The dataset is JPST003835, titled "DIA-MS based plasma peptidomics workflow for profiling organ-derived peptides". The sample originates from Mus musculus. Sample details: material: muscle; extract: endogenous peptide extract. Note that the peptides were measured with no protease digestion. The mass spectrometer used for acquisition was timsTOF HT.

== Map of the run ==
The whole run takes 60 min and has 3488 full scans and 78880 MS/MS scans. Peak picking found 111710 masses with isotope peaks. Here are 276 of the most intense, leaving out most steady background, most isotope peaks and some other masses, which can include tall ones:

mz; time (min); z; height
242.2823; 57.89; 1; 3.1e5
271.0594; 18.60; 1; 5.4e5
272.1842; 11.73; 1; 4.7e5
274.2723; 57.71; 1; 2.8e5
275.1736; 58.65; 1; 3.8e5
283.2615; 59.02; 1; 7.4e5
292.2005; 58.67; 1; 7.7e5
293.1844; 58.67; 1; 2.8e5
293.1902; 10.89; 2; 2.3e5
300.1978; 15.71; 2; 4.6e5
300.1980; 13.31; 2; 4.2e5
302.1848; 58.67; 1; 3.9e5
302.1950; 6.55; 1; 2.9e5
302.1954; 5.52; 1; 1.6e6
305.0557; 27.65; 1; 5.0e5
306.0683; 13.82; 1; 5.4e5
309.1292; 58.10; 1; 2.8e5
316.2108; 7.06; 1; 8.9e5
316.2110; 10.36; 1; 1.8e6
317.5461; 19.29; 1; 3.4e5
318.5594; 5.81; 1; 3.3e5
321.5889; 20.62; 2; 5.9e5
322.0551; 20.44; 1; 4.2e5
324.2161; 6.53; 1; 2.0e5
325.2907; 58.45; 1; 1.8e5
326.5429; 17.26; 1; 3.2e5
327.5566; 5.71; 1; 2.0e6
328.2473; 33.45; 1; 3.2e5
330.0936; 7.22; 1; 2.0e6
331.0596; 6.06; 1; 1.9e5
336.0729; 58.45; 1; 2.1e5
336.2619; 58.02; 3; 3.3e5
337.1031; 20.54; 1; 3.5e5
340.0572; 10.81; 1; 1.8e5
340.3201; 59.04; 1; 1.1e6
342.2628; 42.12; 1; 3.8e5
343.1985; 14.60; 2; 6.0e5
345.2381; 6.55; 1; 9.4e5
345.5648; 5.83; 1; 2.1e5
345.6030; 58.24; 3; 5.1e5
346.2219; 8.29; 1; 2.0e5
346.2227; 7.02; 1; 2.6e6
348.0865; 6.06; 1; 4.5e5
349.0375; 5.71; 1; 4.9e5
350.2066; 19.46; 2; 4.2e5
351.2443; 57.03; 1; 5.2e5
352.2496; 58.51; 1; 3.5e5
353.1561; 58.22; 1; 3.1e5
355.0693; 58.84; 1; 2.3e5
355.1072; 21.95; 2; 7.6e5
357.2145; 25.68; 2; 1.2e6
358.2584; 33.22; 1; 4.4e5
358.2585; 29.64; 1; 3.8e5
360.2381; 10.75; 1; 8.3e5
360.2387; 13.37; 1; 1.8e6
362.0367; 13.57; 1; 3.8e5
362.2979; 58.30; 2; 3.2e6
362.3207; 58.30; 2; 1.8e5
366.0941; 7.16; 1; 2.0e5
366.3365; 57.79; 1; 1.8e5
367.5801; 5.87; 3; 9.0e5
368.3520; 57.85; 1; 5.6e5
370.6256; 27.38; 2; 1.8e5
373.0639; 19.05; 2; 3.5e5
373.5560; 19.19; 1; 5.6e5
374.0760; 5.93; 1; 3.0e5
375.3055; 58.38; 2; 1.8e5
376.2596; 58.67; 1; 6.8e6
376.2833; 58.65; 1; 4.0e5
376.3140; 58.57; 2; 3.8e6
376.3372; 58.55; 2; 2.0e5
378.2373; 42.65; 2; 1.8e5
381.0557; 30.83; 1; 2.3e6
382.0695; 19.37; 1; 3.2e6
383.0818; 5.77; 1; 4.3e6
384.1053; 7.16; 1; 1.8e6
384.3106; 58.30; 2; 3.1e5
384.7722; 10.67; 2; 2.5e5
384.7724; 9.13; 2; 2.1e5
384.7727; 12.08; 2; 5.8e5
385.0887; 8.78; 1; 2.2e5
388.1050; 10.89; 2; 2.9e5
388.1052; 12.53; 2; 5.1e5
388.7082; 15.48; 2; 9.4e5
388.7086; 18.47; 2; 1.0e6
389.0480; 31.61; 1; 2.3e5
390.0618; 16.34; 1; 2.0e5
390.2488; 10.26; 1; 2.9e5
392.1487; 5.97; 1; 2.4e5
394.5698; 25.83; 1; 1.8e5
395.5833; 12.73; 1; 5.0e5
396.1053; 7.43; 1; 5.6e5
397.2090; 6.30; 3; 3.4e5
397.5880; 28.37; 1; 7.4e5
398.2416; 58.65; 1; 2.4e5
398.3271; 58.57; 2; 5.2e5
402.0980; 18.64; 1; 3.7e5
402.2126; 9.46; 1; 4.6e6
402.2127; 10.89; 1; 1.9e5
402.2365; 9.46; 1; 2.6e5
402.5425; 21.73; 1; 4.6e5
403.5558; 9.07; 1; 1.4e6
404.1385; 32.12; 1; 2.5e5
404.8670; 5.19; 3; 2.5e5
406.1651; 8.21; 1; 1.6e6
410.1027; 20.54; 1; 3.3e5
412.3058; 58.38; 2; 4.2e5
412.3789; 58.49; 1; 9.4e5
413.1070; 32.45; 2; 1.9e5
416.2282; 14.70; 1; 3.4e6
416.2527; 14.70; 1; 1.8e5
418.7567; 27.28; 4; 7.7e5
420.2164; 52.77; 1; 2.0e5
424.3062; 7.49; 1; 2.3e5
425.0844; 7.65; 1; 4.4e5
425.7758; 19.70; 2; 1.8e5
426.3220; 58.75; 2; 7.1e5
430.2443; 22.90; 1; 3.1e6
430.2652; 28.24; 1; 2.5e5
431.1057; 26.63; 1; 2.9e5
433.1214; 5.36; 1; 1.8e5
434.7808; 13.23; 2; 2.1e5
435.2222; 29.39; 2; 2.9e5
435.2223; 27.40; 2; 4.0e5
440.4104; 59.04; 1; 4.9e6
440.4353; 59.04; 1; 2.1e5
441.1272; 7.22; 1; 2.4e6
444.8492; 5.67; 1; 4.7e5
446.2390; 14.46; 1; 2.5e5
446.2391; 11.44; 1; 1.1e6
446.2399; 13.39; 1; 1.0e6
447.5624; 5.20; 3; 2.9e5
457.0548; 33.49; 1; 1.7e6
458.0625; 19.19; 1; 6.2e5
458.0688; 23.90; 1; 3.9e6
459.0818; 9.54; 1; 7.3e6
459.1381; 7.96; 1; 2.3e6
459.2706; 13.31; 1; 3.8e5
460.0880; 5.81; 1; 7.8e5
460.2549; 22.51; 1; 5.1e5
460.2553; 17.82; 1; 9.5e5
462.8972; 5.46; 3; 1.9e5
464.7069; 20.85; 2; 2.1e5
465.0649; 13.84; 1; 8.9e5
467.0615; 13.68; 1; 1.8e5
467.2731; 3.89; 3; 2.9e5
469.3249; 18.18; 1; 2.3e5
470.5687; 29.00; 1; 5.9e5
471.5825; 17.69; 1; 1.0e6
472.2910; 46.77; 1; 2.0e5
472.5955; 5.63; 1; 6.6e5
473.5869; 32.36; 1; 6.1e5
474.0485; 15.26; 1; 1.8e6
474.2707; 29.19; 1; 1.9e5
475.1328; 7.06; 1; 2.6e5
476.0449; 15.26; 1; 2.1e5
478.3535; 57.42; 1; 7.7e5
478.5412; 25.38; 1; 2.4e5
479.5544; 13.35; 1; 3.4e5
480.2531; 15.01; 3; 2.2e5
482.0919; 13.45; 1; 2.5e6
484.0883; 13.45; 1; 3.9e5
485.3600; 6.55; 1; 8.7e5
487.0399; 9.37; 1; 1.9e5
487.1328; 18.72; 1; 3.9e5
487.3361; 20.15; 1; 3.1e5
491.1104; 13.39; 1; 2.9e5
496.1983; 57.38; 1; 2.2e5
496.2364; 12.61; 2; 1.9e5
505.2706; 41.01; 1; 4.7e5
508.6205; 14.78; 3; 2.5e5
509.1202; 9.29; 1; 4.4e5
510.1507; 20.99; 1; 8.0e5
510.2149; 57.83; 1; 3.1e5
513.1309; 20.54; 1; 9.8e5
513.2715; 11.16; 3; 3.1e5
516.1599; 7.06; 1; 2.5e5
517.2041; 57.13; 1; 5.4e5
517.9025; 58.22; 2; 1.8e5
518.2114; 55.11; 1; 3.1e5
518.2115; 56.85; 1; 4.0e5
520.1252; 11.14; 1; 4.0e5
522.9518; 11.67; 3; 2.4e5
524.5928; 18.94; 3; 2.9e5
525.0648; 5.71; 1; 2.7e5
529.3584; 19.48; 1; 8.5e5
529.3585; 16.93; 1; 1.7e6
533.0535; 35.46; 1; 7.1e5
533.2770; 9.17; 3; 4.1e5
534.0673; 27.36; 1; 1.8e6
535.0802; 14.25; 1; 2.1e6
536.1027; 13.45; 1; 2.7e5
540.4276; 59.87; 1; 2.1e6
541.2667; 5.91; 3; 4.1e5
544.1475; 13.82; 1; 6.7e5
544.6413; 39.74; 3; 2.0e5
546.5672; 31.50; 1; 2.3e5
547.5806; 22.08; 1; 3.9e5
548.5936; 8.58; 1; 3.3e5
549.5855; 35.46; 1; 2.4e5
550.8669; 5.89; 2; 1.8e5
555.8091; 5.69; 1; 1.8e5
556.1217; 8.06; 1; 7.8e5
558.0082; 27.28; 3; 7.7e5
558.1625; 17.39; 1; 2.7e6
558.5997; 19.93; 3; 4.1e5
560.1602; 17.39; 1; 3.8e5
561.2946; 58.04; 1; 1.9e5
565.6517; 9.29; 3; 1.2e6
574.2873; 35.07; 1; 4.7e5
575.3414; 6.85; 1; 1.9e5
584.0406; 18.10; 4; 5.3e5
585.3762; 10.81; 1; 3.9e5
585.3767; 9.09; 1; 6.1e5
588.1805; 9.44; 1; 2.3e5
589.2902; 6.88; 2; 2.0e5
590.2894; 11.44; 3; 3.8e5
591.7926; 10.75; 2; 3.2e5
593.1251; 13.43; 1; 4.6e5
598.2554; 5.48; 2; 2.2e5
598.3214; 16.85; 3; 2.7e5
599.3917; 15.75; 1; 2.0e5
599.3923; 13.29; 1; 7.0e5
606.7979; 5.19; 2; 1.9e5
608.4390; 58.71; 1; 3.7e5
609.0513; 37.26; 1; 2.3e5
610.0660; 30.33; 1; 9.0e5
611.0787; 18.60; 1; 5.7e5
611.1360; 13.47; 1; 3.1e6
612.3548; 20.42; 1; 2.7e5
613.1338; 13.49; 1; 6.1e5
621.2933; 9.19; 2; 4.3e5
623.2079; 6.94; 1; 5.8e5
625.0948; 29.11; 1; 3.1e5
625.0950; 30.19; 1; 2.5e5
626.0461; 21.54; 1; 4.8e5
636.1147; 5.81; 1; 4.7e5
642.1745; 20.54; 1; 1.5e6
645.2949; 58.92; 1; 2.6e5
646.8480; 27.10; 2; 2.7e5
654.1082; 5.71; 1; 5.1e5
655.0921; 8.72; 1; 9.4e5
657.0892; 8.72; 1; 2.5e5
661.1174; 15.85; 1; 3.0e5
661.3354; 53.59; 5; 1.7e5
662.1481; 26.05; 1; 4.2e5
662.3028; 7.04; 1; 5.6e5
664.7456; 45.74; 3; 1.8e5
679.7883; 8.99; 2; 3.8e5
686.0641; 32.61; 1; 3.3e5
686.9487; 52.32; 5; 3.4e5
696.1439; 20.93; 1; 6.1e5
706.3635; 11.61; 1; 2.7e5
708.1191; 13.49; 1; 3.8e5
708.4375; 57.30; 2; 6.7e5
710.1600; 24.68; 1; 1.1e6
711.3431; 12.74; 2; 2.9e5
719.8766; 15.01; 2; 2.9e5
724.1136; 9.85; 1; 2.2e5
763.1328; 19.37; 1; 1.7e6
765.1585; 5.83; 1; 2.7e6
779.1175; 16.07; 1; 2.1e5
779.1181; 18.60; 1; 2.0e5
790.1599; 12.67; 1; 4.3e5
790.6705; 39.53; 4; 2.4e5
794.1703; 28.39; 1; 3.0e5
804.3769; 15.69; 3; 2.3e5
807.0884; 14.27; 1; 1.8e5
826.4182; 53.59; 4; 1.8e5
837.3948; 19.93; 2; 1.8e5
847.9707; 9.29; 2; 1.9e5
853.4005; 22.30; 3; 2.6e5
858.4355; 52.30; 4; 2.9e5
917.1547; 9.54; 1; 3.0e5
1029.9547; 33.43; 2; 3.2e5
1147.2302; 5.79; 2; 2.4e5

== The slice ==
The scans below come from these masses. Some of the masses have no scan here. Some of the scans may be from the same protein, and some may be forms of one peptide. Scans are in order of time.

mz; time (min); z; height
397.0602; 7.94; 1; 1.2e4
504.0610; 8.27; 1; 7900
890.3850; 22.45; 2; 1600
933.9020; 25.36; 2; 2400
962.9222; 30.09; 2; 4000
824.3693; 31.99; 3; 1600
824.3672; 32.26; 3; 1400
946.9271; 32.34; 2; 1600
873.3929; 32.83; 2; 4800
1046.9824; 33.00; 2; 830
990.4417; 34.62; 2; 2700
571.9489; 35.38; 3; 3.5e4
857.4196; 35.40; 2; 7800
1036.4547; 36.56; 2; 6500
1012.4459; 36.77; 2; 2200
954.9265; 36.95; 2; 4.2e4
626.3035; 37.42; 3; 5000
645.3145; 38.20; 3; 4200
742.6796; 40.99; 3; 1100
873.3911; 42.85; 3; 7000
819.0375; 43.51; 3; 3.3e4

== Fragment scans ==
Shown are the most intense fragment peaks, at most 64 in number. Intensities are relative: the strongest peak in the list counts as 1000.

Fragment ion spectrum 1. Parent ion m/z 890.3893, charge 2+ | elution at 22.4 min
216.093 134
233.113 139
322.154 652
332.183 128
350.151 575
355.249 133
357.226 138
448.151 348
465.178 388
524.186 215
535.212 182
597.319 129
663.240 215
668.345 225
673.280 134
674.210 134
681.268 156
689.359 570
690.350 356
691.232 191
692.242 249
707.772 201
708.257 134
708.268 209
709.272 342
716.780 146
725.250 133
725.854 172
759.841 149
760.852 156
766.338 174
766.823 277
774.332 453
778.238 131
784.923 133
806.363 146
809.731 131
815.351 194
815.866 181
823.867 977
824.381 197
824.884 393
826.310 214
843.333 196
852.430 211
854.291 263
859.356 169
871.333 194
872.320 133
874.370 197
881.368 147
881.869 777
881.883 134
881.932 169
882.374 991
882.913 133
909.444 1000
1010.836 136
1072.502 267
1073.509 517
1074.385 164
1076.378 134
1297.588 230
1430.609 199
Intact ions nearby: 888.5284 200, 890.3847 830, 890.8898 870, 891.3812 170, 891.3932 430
Fragment ions: y2 233.11, y3 332.18, y6 689.36, y7 852.43, y8 909.44, y9 1072.50, y12 1430.61, b2 350.15, b3 465.18, b5 708.26, b6 871.33, b12 2+ 774.33, b13 2+ 823.87, y11-H2O 1297.59, b5-NH3 691.23, b6-NH3 854.29, b8-NH3 1074.39, b13-NH3 2+ 815.35, a2 322.15, a6 843.33, prec-NH3 2+ 881.87, internal-RVV 355.25, prec-NH3 2+ M+1 882.37
Interpretation: WYDNEYGYSNRVVD (prob. 99%)
Source protein: Glyceraldehyde-3-phosphate dehydrogenase (Gapdh, P16858) (or a close relative)

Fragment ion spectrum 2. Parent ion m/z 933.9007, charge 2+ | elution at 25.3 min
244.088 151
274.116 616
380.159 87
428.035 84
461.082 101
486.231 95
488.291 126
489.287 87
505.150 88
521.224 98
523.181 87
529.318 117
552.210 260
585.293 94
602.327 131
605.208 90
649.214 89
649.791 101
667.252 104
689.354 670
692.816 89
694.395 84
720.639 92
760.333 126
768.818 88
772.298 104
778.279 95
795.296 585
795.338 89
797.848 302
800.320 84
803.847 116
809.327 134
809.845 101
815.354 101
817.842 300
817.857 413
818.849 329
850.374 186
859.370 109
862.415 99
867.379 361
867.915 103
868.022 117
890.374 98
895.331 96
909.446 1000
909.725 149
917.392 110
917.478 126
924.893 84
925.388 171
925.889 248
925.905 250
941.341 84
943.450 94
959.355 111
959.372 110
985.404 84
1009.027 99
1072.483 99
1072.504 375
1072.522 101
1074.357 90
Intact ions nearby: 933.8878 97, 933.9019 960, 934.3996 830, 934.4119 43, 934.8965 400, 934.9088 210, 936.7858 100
Compared with scan 1, this peptide measures about 87.02 Da heavier. The peaks in common include scan 1's y6, y8 and y9. Shifted by that mass, divided by the ion's charge: that scan's b3 to 552.21 (b4 here), b5 to 795.30 (b6 here), b12 2+ to 817.84 (b13 2+ here), b13 2+ to 867.38 (b14 2+ here).
Fragment ions: y4 488.29, y5 602.33, y6 689.35, y8 909.45, y9 1072.50, y14 2+ 890.37, b2 274.12, b4 552.21, b6 795.30, b13 2+ 817.84, b14 2+ 867.38, y5-NH3 585.29, y11-NH3 2+ 649.79, b5-NH3 649.21, b6-NH3 778.28, b7-NH3 941.34, b13-NH3 2+ 809.33, prec-H2O 2+ 924.89, prec-NH3 2+ 925.39, prec-NH3 2+ M+1 925.89
Interpretation: SWYDNEYGYSNRVVD (prob. 99%)
Source protein: Glyceraldehyde-3-phosphate dehydrogenase (Gapdh, P16858)

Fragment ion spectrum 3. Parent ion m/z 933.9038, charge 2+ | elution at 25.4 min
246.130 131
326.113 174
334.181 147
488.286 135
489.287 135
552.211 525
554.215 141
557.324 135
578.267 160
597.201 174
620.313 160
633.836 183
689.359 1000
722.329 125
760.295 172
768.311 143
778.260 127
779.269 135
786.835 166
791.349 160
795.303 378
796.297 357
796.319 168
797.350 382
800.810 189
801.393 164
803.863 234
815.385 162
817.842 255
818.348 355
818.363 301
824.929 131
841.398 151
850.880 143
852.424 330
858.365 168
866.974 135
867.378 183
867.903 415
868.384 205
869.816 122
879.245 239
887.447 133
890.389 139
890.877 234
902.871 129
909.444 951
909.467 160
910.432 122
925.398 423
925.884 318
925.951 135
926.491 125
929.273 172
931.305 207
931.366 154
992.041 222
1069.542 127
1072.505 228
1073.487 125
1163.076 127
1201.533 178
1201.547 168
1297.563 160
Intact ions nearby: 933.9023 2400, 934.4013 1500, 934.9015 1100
The same precursor as scan 2 and at about the same time. Shared peaks include scan 2's b6, b13 2+, b14 2+, y4, y6, y8, y9 and y14 2+.
Fragment ions: y4 488.29, y6 689.36, y7 852.42, y8 909.44, y9 1072.51, y10 1201.55, y13 2+ 797.35, y14 2+ 890.39, b4 552.21, b6 795.30, b12 2+ 768.31, b13 2+ 817.84, b14 2+ 867.38, y11-H2O 1297.56, b6-NH3 778.26, b14-H2O 2+ 858.37, prec-NH3 2+ 925.40, b13 2+ M+1 818.35
Interpretation: SWYDNEYGYSNRVVD (prob. 99%)
Source protein: Glyceraldehyde-3-phosphate dehydrogenase (Gapdh, P16858)

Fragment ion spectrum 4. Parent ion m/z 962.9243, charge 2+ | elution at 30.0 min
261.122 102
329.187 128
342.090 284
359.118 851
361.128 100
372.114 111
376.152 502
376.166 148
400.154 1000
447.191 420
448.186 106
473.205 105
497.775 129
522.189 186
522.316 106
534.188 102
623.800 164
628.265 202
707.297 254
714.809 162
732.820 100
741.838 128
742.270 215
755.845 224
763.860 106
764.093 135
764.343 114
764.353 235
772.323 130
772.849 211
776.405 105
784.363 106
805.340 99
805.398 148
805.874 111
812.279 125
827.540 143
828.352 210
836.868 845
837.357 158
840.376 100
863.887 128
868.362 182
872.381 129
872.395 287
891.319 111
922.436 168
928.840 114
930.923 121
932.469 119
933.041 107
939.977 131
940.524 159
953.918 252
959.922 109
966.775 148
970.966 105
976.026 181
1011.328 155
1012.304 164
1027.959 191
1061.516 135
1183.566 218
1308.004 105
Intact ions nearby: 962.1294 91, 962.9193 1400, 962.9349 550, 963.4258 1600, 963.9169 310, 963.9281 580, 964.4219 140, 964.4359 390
Fragment ions: y3 400.15, y5 628.27, y10 1183.57, b3 359.12, b4 522.19, b6 742.27, b14 2+ 836.87, b15 2+ 872.38, b3-NH3 342.09, b7-NH3 812.28, b14-NH3 2+ 828.35, b15-NH3 2+ 863.89, prec-CH4SO 2+ 930.92, prec-H2O 2+ 953.92, internal-DLM[+15.9949] 376.15, internal-DLM[+15.9949]A 447.19
Interpretation: DNEYGYSNRVVDLM[+15.9949]AY (prob. 90%)
Source protein: Glyceraldehyde-3-phosphate dehydrogenase (Gapdh, P16858)

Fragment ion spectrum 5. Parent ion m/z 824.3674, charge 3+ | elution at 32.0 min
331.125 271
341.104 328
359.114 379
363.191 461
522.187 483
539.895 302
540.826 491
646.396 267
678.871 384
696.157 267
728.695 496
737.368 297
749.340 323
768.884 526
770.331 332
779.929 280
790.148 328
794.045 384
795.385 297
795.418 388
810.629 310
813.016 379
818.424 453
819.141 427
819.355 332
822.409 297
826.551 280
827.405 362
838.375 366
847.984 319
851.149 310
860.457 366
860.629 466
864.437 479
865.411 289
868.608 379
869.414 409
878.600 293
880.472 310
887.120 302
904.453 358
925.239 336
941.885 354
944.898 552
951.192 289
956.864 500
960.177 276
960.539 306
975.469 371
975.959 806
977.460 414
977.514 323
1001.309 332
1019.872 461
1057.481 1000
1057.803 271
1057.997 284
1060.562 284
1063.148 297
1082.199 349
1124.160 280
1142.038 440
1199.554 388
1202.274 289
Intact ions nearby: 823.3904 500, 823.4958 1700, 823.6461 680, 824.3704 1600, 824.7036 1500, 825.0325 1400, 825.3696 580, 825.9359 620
Fragment ions: y3 363.19, y15 2+ 865.41, y17 2+ 975.47, b4 522.19, a3 331.13
Interpretation: DNEYGYSNRVVDLM[+15.9949]AYMASKE (prob. 45%); else DNEYGYSNRVVDLMAYM[+15.9949]ASKE (prob. 15%)
These differ only in where the modification sits.
Source protein: Glyceraldehyde-3-phosphate dehydrogenase (Gapdh, P16858), if the peptide is right

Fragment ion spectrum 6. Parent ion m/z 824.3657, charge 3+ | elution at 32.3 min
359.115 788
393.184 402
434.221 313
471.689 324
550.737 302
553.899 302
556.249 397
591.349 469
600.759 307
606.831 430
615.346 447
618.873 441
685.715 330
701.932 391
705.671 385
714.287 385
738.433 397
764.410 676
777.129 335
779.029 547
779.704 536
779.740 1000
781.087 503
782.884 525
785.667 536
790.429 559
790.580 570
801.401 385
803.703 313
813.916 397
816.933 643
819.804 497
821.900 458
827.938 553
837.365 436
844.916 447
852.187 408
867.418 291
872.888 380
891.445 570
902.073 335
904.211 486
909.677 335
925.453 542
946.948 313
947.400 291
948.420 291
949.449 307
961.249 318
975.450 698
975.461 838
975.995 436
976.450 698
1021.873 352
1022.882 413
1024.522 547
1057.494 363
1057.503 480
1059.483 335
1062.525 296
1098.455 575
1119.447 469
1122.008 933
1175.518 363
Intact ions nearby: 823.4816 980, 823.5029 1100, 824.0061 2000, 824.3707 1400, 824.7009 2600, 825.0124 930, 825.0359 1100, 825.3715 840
Fragment ions: y4 434.22, y9 1059.48, y14 2+ 821.90, y16 2+ 946.95, y17 2+ 975.46, b3 359.12, b19 2+ 1098.46
Interpretation: DNEYGYSNRVVDLM[+15.9949]AYMASKE (prob. 55%); else DNEYGYSNRVVDLMAYM[+15.9949]ASKE (prob. 30%)
These differ only in where the modification sits.
Source protein: Glyceraldehyde-3-phosphate dehydrogenase (Gapdh, P16858)

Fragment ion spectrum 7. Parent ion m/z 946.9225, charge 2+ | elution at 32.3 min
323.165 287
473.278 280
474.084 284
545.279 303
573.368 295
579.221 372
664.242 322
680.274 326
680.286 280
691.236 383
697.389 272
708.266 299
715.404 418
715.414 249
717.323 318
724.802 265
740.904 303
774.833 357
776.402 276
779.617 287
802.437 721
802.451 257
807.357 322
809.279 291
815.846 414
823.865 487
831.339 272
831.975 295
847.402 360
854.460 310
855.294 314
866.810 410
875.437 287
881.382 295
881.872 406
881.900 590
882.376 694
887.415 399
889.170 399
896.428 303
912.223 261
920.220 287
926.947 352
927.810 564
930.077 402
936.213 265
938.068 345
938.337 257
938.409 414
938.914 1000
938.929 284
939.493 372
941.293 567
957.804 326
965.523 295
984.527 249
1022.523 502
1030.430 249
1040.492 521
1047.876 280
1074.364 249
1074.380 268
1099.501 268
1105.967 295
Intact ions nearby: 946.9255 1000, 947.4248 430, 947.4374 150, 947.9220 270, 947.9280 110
Compared with scan 1, the neutral mass is about 113.07 Da heavier. Recurring here: scan 1's b5 and b13 2+. Shifted by that mass: that scan's y6 to 802.44 (y7 here), y8 to 1022.52 (y9 here).
Fragment ions: y6 715.41, y7 802.44, y8 965.52, y9 1022.52, b4 579.22, b5 708.27, b11 2+ 724.80, b13 2+ 823.87, b14 2+ 881.38, b5-NH3 691.24, b8-NH3 1074.38, a5 680.27, prec-NH3 2+ 938.41
Interpretation: WYDNEYGYSNRVVDL (prob. 99%)
Source protein: Glyceraldehyde-3-phosphate dehydrogenase (Gapdh, P16858) (or a close relative)

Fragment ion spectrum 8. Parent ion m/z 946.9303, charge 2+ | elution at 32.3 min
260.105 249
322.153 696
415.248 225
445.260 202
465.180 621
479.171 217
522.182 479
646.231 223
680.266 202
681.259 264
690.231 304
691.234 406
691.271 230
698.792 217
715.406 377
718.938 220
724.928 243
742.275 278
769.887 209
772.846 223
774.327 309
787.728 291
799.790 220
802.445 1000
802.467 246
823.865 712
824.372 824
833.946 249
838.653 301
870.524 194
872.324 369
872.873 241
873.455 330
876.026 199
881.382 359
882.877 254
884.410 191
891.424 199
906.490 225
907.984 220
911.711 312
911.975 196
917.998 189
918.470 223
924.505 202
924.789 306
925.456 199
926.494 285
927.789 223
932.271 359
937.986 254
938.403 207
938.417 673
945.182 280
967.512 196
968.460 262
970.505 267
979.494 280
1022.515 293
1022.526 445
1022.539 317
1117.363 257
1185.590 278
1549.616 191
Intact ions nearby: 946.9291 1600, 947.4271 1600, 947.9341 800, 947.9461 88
Same precursor as scan 7 and at about the same time. The peaks in common include scan 7's b13 2+, b14 2+, y6, y7 and y9.
Fragment ions: y4 445.26, y6 715.41, y7 802.45, y9 1022.53, y10 1185.59, b3 465.18, b12 2+ 774.33, b13 2+ 823.87, b14 2+ 881.38, b5-NH3 691.23, b14-NH3 2+ 872.87, a2 322.15, prec-NH3 2+ 938.42, internal-YDNE 522.18, b13 2+ M+1 824.37
Interpretation: WYDNEYGYSNRVVDL (prob. 99%)
Source protein: Glyceraldehyde-3-phosphate dehydrogenase (Gapdh, P16858) (or a close relative)

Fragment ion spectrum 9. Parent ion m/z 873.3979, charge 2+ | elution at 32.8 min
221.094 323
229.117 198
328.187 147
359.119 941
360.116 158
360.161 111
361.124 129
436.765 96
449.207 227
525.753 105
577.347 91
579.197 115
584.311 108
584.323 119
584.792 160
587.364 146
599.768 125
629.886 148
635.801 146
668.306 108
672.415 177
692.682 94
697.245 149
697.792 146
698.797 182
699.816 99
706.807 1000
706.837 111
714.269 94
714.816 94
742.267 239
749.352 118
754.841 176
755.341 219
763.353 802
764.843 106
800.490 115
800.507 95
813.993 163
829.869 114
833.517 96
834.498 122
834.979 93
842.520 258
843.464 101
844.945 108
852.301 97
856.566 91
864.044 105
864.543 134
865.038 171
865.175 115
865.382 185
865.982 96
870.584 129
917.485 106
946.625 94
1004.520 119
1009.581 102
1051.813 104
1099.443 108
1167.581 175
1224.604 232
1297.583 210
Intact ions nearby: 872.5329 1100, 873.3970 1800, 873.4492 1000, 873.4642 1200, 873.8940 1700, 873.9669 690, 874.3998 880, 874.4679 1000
Against scan 4, the neutral mass is about 179.05 Da lighter. Shared peaks include that scan's b3 and b6. Moved by the same mass: scan 4's y3 to 221.09 (y2 here), y5 to 449.21 (y4 here), y10 to 1004.52 (y9 here).
Fragment ions: y2 221.09, y4 449.21, y8 917.49, y9 1004.52, y10 1167.58, y11 1224.60, b3 359.12, b5 579.20, b6 742.27, b9 1099.44, b11 1297.58, b12 2+ 706.81, b13 2+ 763.35, b13-NH3 2+ 754.84, a6 714.27, internal-DL 229.12, internal-VDL 328.19, internal-DLM 360.16, b13-NH3 2+ M+1 755.34
Interpretation: DNEYGYSNRVVDLMA (prob. 99%)
Source protein: Glyceraldehyde-3-phosphate dehydrogenase (Gapdh, P16858)

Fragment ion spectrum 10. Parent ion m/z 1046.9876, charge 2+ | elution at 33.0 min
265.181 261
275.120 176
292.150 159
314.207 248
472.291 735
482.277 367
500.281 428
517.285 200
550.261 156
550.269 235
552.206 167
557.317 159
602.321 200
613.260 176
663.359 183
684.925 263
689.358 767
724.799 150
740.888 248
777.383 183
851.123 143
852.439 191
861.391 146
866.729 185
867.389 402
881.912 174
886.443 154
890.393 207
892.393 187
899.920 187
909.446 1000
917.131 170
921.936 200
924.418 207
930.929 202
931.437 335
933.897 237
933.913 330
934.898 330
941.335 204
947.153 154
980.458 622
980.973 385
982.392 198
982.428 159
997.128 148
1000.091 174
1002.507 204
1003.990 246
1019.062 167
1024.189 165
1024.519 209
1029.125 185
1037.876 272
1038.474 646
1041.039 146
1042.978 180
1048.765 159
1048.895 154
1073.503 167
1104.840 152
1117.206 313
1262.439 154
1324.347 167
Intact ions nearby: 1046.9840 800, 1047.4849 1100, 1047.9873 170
Against scan 3, the neutral mass is about 226.17 Da heavier. Recurring here: scan 3's y6, y8 and y14 2+. Shifted by that mass, divided by the ion's charge: that scan's b13 2+ to 930.93 (b15 2+ here), b14 2+ to 980.46 (b16 2+ here).
Fragment ions: y5 602.32, y6 689.36, y8 909.45, y14 2+ 890.39, y15 2+ 933.90, b3 314.21, b4 500.28, b5 663.36, b15 2+ 930.93, b16 2+ 980.46, b4-H2O 482.28, b15-H2O 2+ 921.94, a4 472.29, prec-NH3 2+ 1038.47, internal-ISWY 550.26, internal-SWYD 552.21, b15 2+ M+1 931.44
Interpretation: LISWYDNEYGYSNRVVD (prob. 95%)
Source protein: Glyceraldehyde-3-phosphate dehydrogenase (Gapdh, P16858)

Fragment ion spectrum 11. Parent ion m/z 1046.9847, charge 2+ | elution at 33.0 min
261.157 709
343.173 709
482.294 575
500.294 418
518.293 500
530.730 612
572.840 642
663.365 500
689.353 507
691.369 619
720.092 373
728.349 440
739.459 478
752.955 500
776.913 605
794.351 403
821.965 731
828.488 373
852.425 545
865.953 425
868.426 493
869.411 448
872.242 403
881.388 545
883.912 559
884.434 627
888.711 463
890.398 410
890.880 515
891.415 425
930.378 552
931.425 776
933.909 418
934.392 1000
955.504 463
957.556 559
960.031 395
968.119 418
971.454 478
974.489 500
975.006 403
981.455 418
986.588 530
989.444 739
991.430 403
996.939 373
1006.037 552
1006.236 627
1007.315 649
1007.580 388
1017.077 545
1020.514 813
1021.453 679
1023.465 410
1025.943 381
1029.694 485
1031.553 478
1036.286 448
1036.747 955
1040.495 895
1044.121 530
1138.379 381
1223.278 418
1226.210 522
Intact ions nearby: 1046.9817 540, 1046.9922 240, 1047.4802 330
The same precursor as scan 10 and at about the same time. The peaks in common include that scan's b5, y6, y14 2+ and y15 2+.
Fragment ions: y6 689.35, y7 852.43, y14 2+ 890.40, y15 2+ 933.91, b4 500.29, b5 663.37, b8 1021.45, b14 2+ 881.39, y8-H2O 891.42, y16-H2O 2+ 981.46, b16-H2O 2+ 971.45
Interpretation: LISWYDNEYGYSNRVVD (prob. 90%)
Source protein: Glyceraldehyde-3-phosphate dehydrogenase (Gapdh, P16858)

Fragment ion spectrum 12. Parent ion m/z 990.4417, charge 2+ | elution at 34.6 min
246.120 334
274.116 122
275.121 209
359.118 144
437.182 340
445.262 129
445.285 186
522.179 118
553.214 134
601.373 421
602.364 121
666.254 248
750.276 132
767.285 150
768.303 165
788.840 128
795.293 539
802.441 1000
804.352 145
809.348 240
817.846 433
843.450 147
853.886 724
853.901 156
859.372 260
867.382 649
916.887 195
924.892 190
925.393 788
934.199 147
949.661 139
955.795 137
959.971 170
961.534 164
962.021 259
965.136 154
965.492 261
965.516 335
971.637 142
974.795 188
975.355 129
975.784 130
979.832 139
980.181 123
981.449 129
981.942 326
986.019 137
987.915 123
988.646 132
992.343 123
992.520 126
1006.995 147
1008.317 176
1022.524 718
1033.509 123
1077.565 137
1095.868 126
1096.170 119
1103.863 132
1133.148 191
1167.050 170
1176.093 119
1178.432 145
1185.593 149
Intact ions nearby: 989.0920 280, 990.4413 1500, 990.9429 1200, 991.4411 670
Compared with scan 8, the neutral mass is about 87.02 Da heavier. Shared peaks include that scan's y4, y7, y9 and y10. Shifted by that mass, divided by the ion's charge: scan 8's b12 2+ to 817.85 (b13 2+ here), b13 2+ to 867.38 (b14 2+ here), b14 2+ to 924.89 (b15 2+ here).
Fragment ions: y4 445.26, y5 601.37, y7 802.44, y8 965.52, y9 1022.52, y10 1185.59, y14 2+ 853.89, b2 274.12, b3 437.18, b5 666.25, b6 795.29, b9 1178.43, b12 2+ 768.30, b13 2+ 817.85, b14 2+ 867.38, b15 2+ 924.89, b13-NH3 2+ 809.35, a2 246.12, prec-H2O 2+ 981.45, prec-NH3 2+ 981.94, internal-DNE 359.12, internal-YDNE 522.18
Interpretation: SWYDNEYGYSNRVVDL (prob. 99%)
Source protein: Glyceraldehyde-3-phosphate dehydrogenase (Gapdh, P16858)

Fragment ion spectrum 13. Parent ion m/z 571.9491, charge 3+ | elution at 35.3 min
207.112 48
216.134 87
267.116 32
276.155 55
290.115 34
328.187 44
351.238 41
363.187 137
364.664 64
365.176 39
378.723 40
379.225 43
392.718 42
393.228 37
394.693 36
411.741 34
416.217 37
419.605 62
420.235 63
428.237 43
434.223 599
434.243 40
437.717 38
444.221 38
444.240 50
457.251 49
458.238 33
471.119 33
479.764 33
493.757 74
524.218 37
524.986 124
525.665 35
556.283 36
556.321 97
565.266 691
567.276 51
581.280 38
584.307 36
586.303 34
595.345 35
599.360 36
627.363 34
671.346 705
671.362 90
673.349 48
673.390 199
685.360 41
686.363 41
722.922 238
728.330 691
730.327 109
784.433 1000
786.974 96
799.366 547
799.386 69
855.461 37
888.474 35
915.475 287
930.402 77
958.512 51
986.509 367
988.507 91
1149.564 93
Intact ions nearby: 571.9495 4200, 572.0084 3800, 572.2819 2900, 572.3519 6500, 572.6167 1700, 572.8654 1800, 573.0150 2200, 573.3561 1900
Fragment ions: y2 276.16, y3 363.19, y4 434.22, y5 565.27, y6 728.33, y6 2+ 364.66, y7 799.37, y8 930.40, b4 457.25, b5 556.32, b6 671.35, b7 784.43, b7 2+ 392.72, b8 915.48, b8 2+ 458.24, b9 986.51, b9 2+ 493.76, b10 1149.56, y4-H2O 416.22, a9 958.51, internal-SK 216.13, internal-MAS 290.12, internal-VDL 328.19
Interpretation: SNRVVDLMAYMASKE (prob. 99%)
Source protein: Glyceraldehyde-3-phosphate dehydrogenase (Gapdh, P16858)

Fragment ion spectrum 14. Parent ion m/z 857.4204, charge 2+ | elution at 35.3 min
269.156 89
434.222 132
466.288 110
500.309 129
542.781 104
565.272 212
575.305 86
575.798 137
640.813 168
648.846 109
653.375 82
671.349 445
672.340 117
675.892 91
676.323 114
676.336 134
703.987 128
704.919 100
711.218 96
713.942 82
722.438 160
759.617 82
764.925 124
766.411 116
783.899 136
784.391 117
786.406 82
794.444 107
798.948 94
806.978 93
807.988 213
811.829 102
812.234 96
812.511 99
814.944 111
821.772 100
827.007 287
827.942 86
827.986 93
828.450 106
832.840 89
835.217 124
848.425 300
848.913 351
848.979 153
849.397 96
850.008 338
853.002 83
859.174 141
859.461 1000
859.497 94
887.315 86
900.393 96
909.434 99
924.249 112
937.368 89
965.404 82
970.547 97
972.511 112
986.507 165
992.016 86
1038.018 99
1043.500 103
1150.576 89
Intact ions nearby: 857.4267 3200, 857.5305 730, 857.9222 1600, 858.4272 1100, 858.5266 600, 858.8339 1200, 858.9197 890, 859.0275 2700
Same neutral mass as scan 13, at another charge and at about the same time. The peaks in common include that scan's b6, b9, y4 and y5.
Fragment ions: y4 434.22, y5 565.27, y9 1043.50, b6 671.35, b9 986.51, b11 2+ 640.81, b12 2+ 676.32, b14 2+ 783.90, b7-H2O 766.41, prec-H2O 2+ 848.43, prec-NH3 2+ 848.91
Interpretation: SNRVVDLMAYMASKE (prob. 90%)
Source protein: Glyceraldehyde-3-phosphate dehydrogenase (Gapdh, P16858)

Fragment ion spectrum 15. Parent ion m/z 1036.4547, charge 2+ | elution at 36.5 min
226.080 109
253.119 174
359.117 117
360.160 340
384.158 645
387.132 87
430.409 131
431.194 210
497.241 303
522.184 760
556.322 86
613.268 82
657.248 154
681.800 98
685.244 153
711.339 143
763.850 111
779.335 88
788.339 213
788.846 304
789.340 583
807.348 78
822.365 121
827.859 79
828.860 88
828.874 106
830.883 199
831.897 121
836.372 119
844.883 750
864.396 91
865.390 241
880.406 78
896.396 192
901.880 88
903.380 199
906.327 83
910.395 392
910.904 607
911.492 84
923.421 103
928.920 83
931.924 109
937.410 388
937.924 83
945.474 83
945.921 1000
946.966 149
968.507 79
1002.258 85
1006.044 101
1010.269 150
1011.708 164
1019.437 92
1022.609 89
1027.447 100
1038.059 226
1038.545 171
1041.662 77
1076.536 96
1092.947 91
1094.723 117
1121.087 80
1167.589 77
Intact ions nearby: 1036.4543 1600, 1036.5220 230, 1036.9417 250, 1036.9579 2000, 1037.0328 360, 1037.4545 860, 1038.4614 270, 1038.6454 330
Fragment ions: y2 253.12, y3 384.16, y4 497.24, y6 711.34, y10 1167.59, b4 522.18, b5 685.24, b13 2+ 788.34, b14 2+ 844.88, b15 2+ 910.40, b16 2+ 945.92, b13-H2O 2+ 779.34, b14-NH3 2+ 836.37, b15-NH3 2+ 901.88, b16-NH3 2+ 937.41, a5 657.25, prec-H2O 2+ 1027.45, internal-DNE 359.12, internal-DLM 360.16, internal-DLMA 431.19, b13 2+ M+1 788.85, b15 2+ M+1 910.90
Interpretation: YDNEYGYSNRVVDLMAY (prob. 99%)
Source protein: Glyceraldehyde-3-phosphate dehydrogenase (Gapdh, P16858)

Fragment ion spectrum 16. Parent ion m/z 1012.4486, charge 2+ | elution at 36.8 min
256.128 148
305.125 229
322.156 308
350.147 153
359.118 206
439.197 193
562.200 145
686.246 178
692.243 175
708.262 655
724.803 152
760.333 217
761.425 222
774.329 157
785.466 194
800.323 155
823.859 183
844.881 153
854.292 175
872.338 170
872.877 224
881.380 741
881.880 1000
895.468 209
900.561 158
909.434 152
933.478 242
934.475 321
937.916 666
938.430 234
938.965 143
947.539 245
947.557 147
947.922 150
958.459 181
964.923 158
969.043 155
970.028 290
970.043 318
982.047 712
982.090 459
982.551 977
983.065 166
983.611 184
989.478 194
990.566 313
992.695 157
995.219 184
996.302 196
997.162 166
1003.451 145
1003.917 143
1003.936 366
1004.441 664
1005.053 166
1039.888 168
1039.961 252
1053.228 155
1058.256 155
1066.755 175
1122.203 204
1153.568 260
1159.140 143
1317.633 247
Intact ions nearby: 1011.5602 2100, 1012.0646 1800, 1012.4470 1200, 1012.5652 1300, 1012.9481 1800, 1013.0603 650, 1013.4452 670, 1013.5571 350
Relative to scan 8, this peptide measures about 131.04 Da heavier. Recurring here: that scan's b12 2+, b13 2+ and b14 2+. Shifted by that mass: scan 8's y7 to 933.48 (y8 here), y9 to 1153.57 (y10 here).
Fragment ions: y8 933.48, y10 1153.57, b2 350.15, b5 708.26, b11 2+ 724.80, b12 2+ 774.33, b13 2+ 823.86, b14 2+ 881.38, b15 2+ 937.92, b4-NH3 562.20, b6-NH3 854.29, b14-NH3 2+ 872.88, a2 322.16, prec-H2O 2+ 1003.45, prec-NH3 2+ 1003.94, internal-DNE 359.12, b14 2+ M+1 881.88, prec-NH3 2+ M+1 1004.44
Interpretation: WYDNEYGYSNRVVDLM (prob. 99%)
Source protein: Glyceraldehyde-3-phosphate dehydrogenase (Gapdh, P16858)

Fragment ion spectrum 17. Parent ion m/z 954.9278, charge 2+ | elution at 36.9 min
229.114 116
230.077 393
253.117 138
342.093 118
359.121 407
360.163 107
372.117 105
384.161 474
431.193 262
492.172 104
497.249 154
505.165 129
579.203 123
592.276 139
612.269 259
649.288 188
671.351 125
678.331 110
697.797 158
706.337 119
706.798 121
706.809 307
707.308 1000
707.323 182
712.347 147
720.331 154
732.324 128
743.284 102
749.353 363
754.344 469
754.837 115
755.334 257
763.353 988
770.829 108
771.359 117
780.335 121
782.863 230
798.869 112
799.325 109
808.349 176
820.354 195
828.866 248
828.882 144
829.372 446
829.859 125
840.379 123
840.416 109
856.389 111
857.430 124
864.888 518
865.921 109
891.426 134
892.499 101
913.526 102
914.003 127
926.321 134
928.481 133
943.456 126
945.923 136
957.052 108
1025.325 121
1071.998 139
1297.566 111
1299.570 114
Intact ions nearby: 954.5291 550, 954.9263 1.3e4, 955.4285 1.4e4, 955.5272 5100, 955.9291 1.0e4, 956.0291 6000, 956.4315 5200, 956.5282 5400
Compared with scan 4, the neutral mass is about 15.99 Da lighter. Shared peaks include that scan's b3. Moved by the same mass, divided by the ion's charge: that scan's b14 2+ to 828.87, y3 to 384.16, y5 to 612.27.
Fragment ions: y2 253.12, y3 384.16, y4 497.25, y5 612.27, y14 2+ 840.38, b2 230.08, b3 359.12, b5 579.20, b11 1297.57, b11 2+ 649.29, b12 2+ 706.81, b13 2+ 763.35, b14 2+ 828.87, b3-NH3 342.09, b4-NH3 505.17, b8-NH3 926.32, b12-H2O 2+ 697.80, b13-H2O 2+ 754.34, b13-NH3 2+ 754.84, b14-NH3 2+ 820.35, prec-H2O 2+ 945.92, internal-DLMA 431.19, b14 2+ M+1 829.37
Interpretation: DNEYGYSNRVVDLMAY (prob. 90%)
Source protein: Glyceraldehyde-3-phosphate dehydrogenase (Gapdh, P16858)

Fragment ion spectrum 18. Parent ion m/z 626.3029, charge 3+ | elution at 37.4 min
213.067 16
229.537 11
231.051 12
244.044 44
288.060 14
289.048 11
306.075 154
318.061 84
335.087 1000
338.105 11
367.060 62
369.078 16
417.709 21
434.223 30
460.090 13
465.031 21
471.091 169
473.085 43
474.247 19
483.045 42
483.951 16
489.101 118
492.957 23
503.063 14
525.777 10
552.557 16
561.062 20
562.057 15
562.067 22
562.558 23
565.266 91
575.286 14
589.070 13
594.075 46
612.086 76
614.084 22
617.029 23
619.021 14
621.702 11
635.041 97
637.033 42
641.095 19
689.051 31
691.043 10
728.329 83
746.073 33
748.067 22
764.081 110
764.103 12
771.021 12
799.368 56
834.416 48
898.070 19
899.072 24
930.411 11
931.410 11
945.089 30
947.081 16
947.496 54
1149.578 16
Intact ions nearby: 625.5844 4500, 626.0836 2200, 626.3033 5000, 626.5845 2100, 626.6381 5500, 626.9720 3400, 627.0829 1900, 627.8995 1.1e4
Compared with scan 14, the neutral mass is about 163.06 Da heavier. Shared peaks include scan 14's y4 and y5. Shifted by that mass: that scan's b6 to 834.42 (b7 here), b9 to 1149.58 (b10 here).
Fragment ions: y4 434.22, y5 565.27, y6 728.33, y7 799.37, y8 930.41, b7 834.42, b7 2+ 417.71, b8 947.50, b8 2+ 474.25, b10 1149.58, b10 2+ 575.29, y8 M+1 931.41
Interpretation: YSNRVVDLMAYMASKE (prob. 90%)
Source protein: Glyceraldehyde-3-phosphate dehydrogenase (Gapdh, P16858)

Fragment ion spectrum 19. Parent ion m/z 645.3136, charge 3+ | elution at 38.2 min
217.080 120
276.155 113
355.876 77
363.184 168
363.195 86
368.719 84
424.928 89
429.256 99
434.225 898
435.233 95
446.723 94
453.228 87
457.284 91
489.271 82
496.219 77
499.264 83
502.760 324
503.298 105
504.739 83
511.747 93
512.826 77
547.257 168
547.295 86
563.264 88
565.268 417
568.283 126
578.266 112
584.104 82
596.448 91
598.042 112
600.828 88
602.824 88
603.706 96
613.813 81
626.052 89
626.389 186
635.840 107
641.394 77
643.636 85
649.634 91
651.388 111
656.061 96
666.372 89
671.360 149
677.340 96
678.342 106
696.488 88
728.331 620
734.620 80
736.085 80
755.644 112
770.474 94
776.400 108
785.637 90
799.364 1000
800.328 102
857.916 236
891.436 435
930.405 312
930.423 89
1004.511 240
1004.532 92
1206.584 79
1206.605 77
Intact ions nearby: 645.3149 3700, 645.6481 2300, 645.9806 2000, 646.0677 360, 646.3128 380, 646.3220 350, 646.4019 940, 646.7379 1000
Relative to scan 18, the neutral mass is about 57.03 Da heavier. Recurring here: scan 18's y4, y5, y6, y7 and y8. Shifted by that mass, divided by the ion's charge: scan 18's b7 to 891.44 (b8 here), b8 to 1004.51 (b9 here), b8 2+ to 502.76 (b9 2+ here), b10 to 1206.58 (b11 here).
Fragment ions: y2 276.16, y3 363.18, y4 434.23, y5 565.27, y6 728.33, y7 799.36, y8 930.41, b5 578.27, b6 677.34, b7 776.40, b8 891.44, b9 1004.51, b9 2+ 502.76, b10 2+ 568.28, b11 1206.58, y5-H2O 547.26, y16-NH3 2+ 930.42
Interpretation: GYSNRVVDLMAYMASKE (prob. 99%)
Source protein: Glyceraldehyde-3-phosphate dehydrogenase (Gapdh, P16858)

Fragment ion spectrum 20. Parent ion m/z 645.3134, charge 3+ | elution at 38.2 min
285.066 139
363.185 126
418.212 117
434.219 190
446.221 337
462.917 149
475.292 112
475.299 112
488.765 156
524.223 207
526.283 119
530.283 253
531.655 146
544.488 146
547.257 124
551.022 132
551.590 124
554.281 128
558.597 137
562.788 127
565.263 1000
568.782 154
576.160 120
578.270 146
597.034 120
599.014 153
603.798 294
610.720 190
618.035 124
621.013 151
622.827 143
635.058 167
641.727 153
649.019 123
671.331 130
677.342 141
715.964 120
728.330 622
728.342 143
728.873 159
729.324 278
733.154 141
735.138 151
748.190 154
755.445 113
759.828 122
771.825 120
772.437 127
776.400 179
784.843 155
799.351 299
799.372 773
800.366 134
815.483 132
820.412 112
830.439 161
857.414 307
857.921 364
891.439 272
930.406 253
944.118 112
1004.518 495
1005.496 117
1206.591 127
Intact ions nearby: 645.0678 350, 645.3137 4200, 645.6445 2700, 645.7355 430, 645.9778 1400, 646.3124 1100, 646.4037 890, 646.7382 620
Same precursor as scan 19 and at about the same time. Shared peaks include scan 19's b9, b11, y3, y4, y5, y6, y7 and y8.
Fragment ions: y3 363.19, y4 434.22, y5 565.26, y6 728.33, y7 799.37, y8 930.41, y15 2+ 857.41, b5 578.27, b6 677.34, b7 776.40, b8 891.44, b8 2+ 446.22, b9 1004.52, b11 1206.59, b11 2+ 603.80, y5-H2O 547.26, internal-MASK 418.21, y15 2+ M+1 857.92
Interpretation: GYSNRVVDLMAYMASKE (prob. 99%)
Source protein: Glyceraldehyde-3-phosphate dehydrogenase (Gapdh, P16858)

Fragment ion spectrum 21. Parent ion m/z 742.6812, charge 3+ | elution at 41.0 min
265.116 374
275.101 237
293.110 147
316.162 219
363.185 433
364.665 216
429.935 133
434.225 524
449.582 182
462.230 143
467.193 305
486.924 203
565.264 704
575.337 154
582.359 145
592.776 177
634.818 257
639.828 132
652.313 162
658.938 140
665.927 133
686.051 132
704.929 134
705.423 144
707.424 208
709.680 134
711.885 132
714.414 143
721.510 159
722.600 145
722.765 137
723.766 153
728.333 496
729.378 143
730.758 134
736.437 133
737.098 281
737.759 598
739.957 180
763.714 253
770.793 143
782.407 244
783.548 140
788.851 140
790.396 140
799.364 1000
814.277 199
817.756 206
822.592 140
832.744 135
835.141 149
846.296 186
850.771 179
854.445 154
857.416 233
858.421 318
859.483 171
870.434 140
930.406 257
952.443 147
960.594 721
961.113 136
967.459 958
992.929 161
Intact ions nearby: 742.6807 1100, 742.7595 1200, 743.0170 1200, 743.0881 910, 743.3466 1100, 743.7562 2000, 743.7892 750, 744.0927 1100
Against scan 19, this peptide measures about 292.10 Da heavier. The peaks in common include that scan's y3, y4, y5, y6, y7 and y8.
Fragment ions: y3 363.19, y4 434.23, y5 565.26, y6 728.33, y6 2+ 364.67, y7 799.36, y8 930.41, y15 2+ 857.42, y17 2+ 967.46, b2 293.11, b2-H2O 275.10, a2 265.12
Interpretation: EYGYSNRVVDLMAYMASKE (prob. 90%)
Source protein: Glyceraldehyde-3-phosphate dehydrogenase (Gapdh, P16858)

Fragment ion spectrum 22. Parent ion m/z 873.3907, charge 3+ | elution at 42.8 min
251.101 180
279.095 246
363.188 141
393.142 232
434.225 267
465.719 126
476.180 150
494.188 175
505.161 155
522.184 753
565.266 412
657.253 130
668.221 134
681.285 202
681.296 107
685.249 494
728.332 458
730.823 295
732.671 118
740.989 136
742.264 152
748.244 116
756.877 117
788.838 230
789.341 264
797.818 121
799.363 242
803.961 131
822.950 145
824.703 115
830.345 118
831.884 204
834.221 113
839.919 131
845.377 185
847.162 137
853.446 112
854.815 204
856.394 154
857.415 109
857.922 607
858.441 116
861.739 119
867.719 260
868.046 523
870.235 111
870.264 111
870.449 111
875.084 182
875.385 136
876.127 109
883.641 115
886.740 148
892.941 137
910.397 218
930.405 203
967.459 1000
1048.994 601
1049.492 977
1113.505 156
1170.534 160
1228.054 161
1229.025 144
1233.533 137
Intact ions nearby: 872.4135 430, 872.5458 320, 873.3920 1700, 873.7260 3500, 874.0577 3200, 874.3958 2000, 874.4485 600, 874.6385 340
Relative to scan 21, the neutral mass is about 392.13 Da heavier. The peaks in common include that scan's y3, y4, y5, y6, y7, y8, y15 2+ and y17 2+. Shifted by that mass: that scan's b2 to 685.25 (b5 here).
Fragment ions: y3 363.19, y4 434.23, y5 565.27, y6 728.33, y7 799.36, y8 930.41, y13 2+ 756.88, y15 2+ 857.42, y17 2+ 967.46, y18 2+ 1048.99, y19 2+ 1113.51, y20 2+ 1170.53, y21 2+ 1228.05, b2 279.10, b3 393.14, b4 522.18, b5 685.25, b6 742.26, b11 2+ 681.30, b12 2+ 730.82, b15 2+ 910.40, b4-NH3 505.16, b5-NH3 668.22, a2 251.10, a4 494.19, a5 657.25, prec-NH3 3+ 867.72, prec-NH3 3+ M+1 868.05, y18 2+ M+1 1049.49
Interpretation: YDNEYGYSNRVVDLMAYMASKE (prob. 99%)
Source protein: Glyceraldehyde-3-phosphate dehydrogenase (Gapdh, P16858)

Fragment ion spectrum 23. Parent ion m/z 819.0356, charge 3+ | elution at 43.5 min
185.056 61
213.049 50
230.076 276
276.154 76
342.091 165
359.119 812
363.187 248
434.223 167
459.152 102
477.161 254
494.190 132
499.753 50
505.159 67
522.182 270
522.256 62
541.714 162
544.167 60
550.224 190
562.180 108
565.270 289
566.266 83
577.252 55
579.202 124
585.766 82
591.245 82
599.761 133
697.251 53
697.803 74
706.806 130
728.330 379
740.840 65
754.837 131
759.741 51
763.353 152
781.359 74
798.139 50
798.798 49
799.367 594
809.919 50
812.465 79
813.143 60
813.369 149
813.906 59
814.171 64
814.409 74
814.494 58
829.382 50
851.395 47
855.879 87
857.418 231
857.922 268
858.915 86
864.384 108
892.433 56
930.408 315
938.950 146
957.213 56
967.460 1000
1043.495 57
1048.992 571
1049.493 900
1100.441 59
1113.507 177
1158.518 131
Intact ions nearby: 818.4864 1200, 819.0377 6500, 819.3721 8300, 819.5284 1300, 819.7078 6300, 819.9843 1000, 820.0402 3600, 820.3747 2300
Against scan 22, this peptide measures about 163.07 Da lighter. Recurring here: that scan's y5, y6, y7, y8, y15 2+, y17 2+, y18 2+ and y19 2+. Shifted by that mass, divided by the ion's charge: scan 22's b3 to 230.08 (b2 here), b4 to 359.12 (b3 here), b5 to 522.18 (b4 here), b6 to 579.20 (b5 here), b11 2+ to 599.76 (b10 2+ here).
Fragment ions: y2 276.15, y3 363.19, y4 434.22, y5 565.27, y6 728.33, y7 799.37, y8 930.41, y9 1043.50, y9 2+ 522.26, y10 1158.52, y14 2+ 813.91, y15 2+ 857.42, y16 2+ 938.95, y17 2+ 967.46, y18 2+ 1048.99, y19 2+ 1113.51, b2 230.08, b3 359.12, b4 522.18, b5 579.20, b9 2+ 550.22, b10 2+ 599.76, b12 2+ 706.81, b13 2+ 763.35, b15 2+ 864.38, y7-H2O 781.36, b2-NH3 213.05, b3-NH3 342.09, b4-NH3 505.16, b5-NH3 562.18, b9-NH3 2+ 541.71, b10-NH3 2+ 591.25, b12-H2O 2+ 697.80, b13-NH3 2+ 754.84, b15-NH3 2+ 855.88, a4 494.19, prec-NH3 3+ 813.37, y14 2+ M+1 814.41, y15 2+ M+1 857.92, y18 2+ M+1 1049.49
Interpretation: DNEYGYSNRVVDLMAYMASKE (prob. 99%)
Source protein: Glyceraldehyde-3-phosphate dehydrogenase (Gapdh, P16858)

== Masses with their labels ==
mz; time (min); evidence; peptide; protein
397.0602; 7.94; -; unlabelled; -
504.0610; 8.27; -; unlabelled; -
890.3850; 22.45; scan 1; WYDNEYGYSNRVVD; Gapdh (or a close relative)
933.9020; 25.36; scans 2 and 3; SWYDNEYGYSNRVVD; Gapdh
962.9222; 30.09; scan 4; DNEYGYSNRVVDLM[+15.9949]AY; Gapdh
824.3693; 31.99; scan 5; DNEYGYSNRVVDLM[+15.9949]AYMASKE (only a guess); Gapdh, if the peptide is right
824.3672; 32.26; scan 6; DNEYGYSNRVVDLM[+15.9949]AYMASKE (site uncertain); Gapdh
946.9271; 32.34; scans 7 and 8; WYDNEYGYSNRVVDL; Gapdh (or a close relative)
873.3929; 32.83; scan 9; DNEYGYSNRVVDLMA; Gapdh
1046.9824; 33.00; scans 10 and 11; LISWYDNEYGYSNRVVD; Gapdh
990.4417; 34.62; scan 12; SWYDNEYGYSNRVVDL; Gapdh
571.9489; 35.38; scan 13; SNRVVDLMAYMASKE; Gapdh
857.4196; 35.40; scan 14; SNRVVDLMAYMASKE; Gapdh
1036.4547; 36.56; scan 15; YDNEYGYSNRVVDLMAY; Gapdh
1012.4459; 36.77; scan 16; WYDNEYGYSNRVVDLM; Gapdh
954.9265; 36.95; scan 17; DNEYGYSNRVVDLMAY; Gapdh
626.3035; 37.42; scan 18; YSNRVVDLMAYMASKE; Gapdh
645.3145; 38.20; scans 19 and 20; GYSNRVVDLMAYMASKE; Gapdh
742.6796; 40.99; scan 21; EYGYSNRVVDLMAYMASKE; Gapdh
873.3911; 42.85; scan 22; YDNEYGYSNRVVDLMAYMASKE; Gapdh
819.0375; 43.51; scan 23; DNEYGYSNRVVDLMAYMASKE; Gapdh

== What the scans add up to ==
- Scans 1, 2, 3, 4, 6, 7, 8, 9, 10, 11, 12, 13, 14, 15, 16, 17, 18, 19, 20, 21, 22 and 23: 15 peptides of Glyceraldehyde-3-phosphate dehydrogenase (Gapdh, P16858). These scans cover residues 308-333 of its 333 residues. 2 of the peptides could also come from a close relative. Scan 5 may belong here too.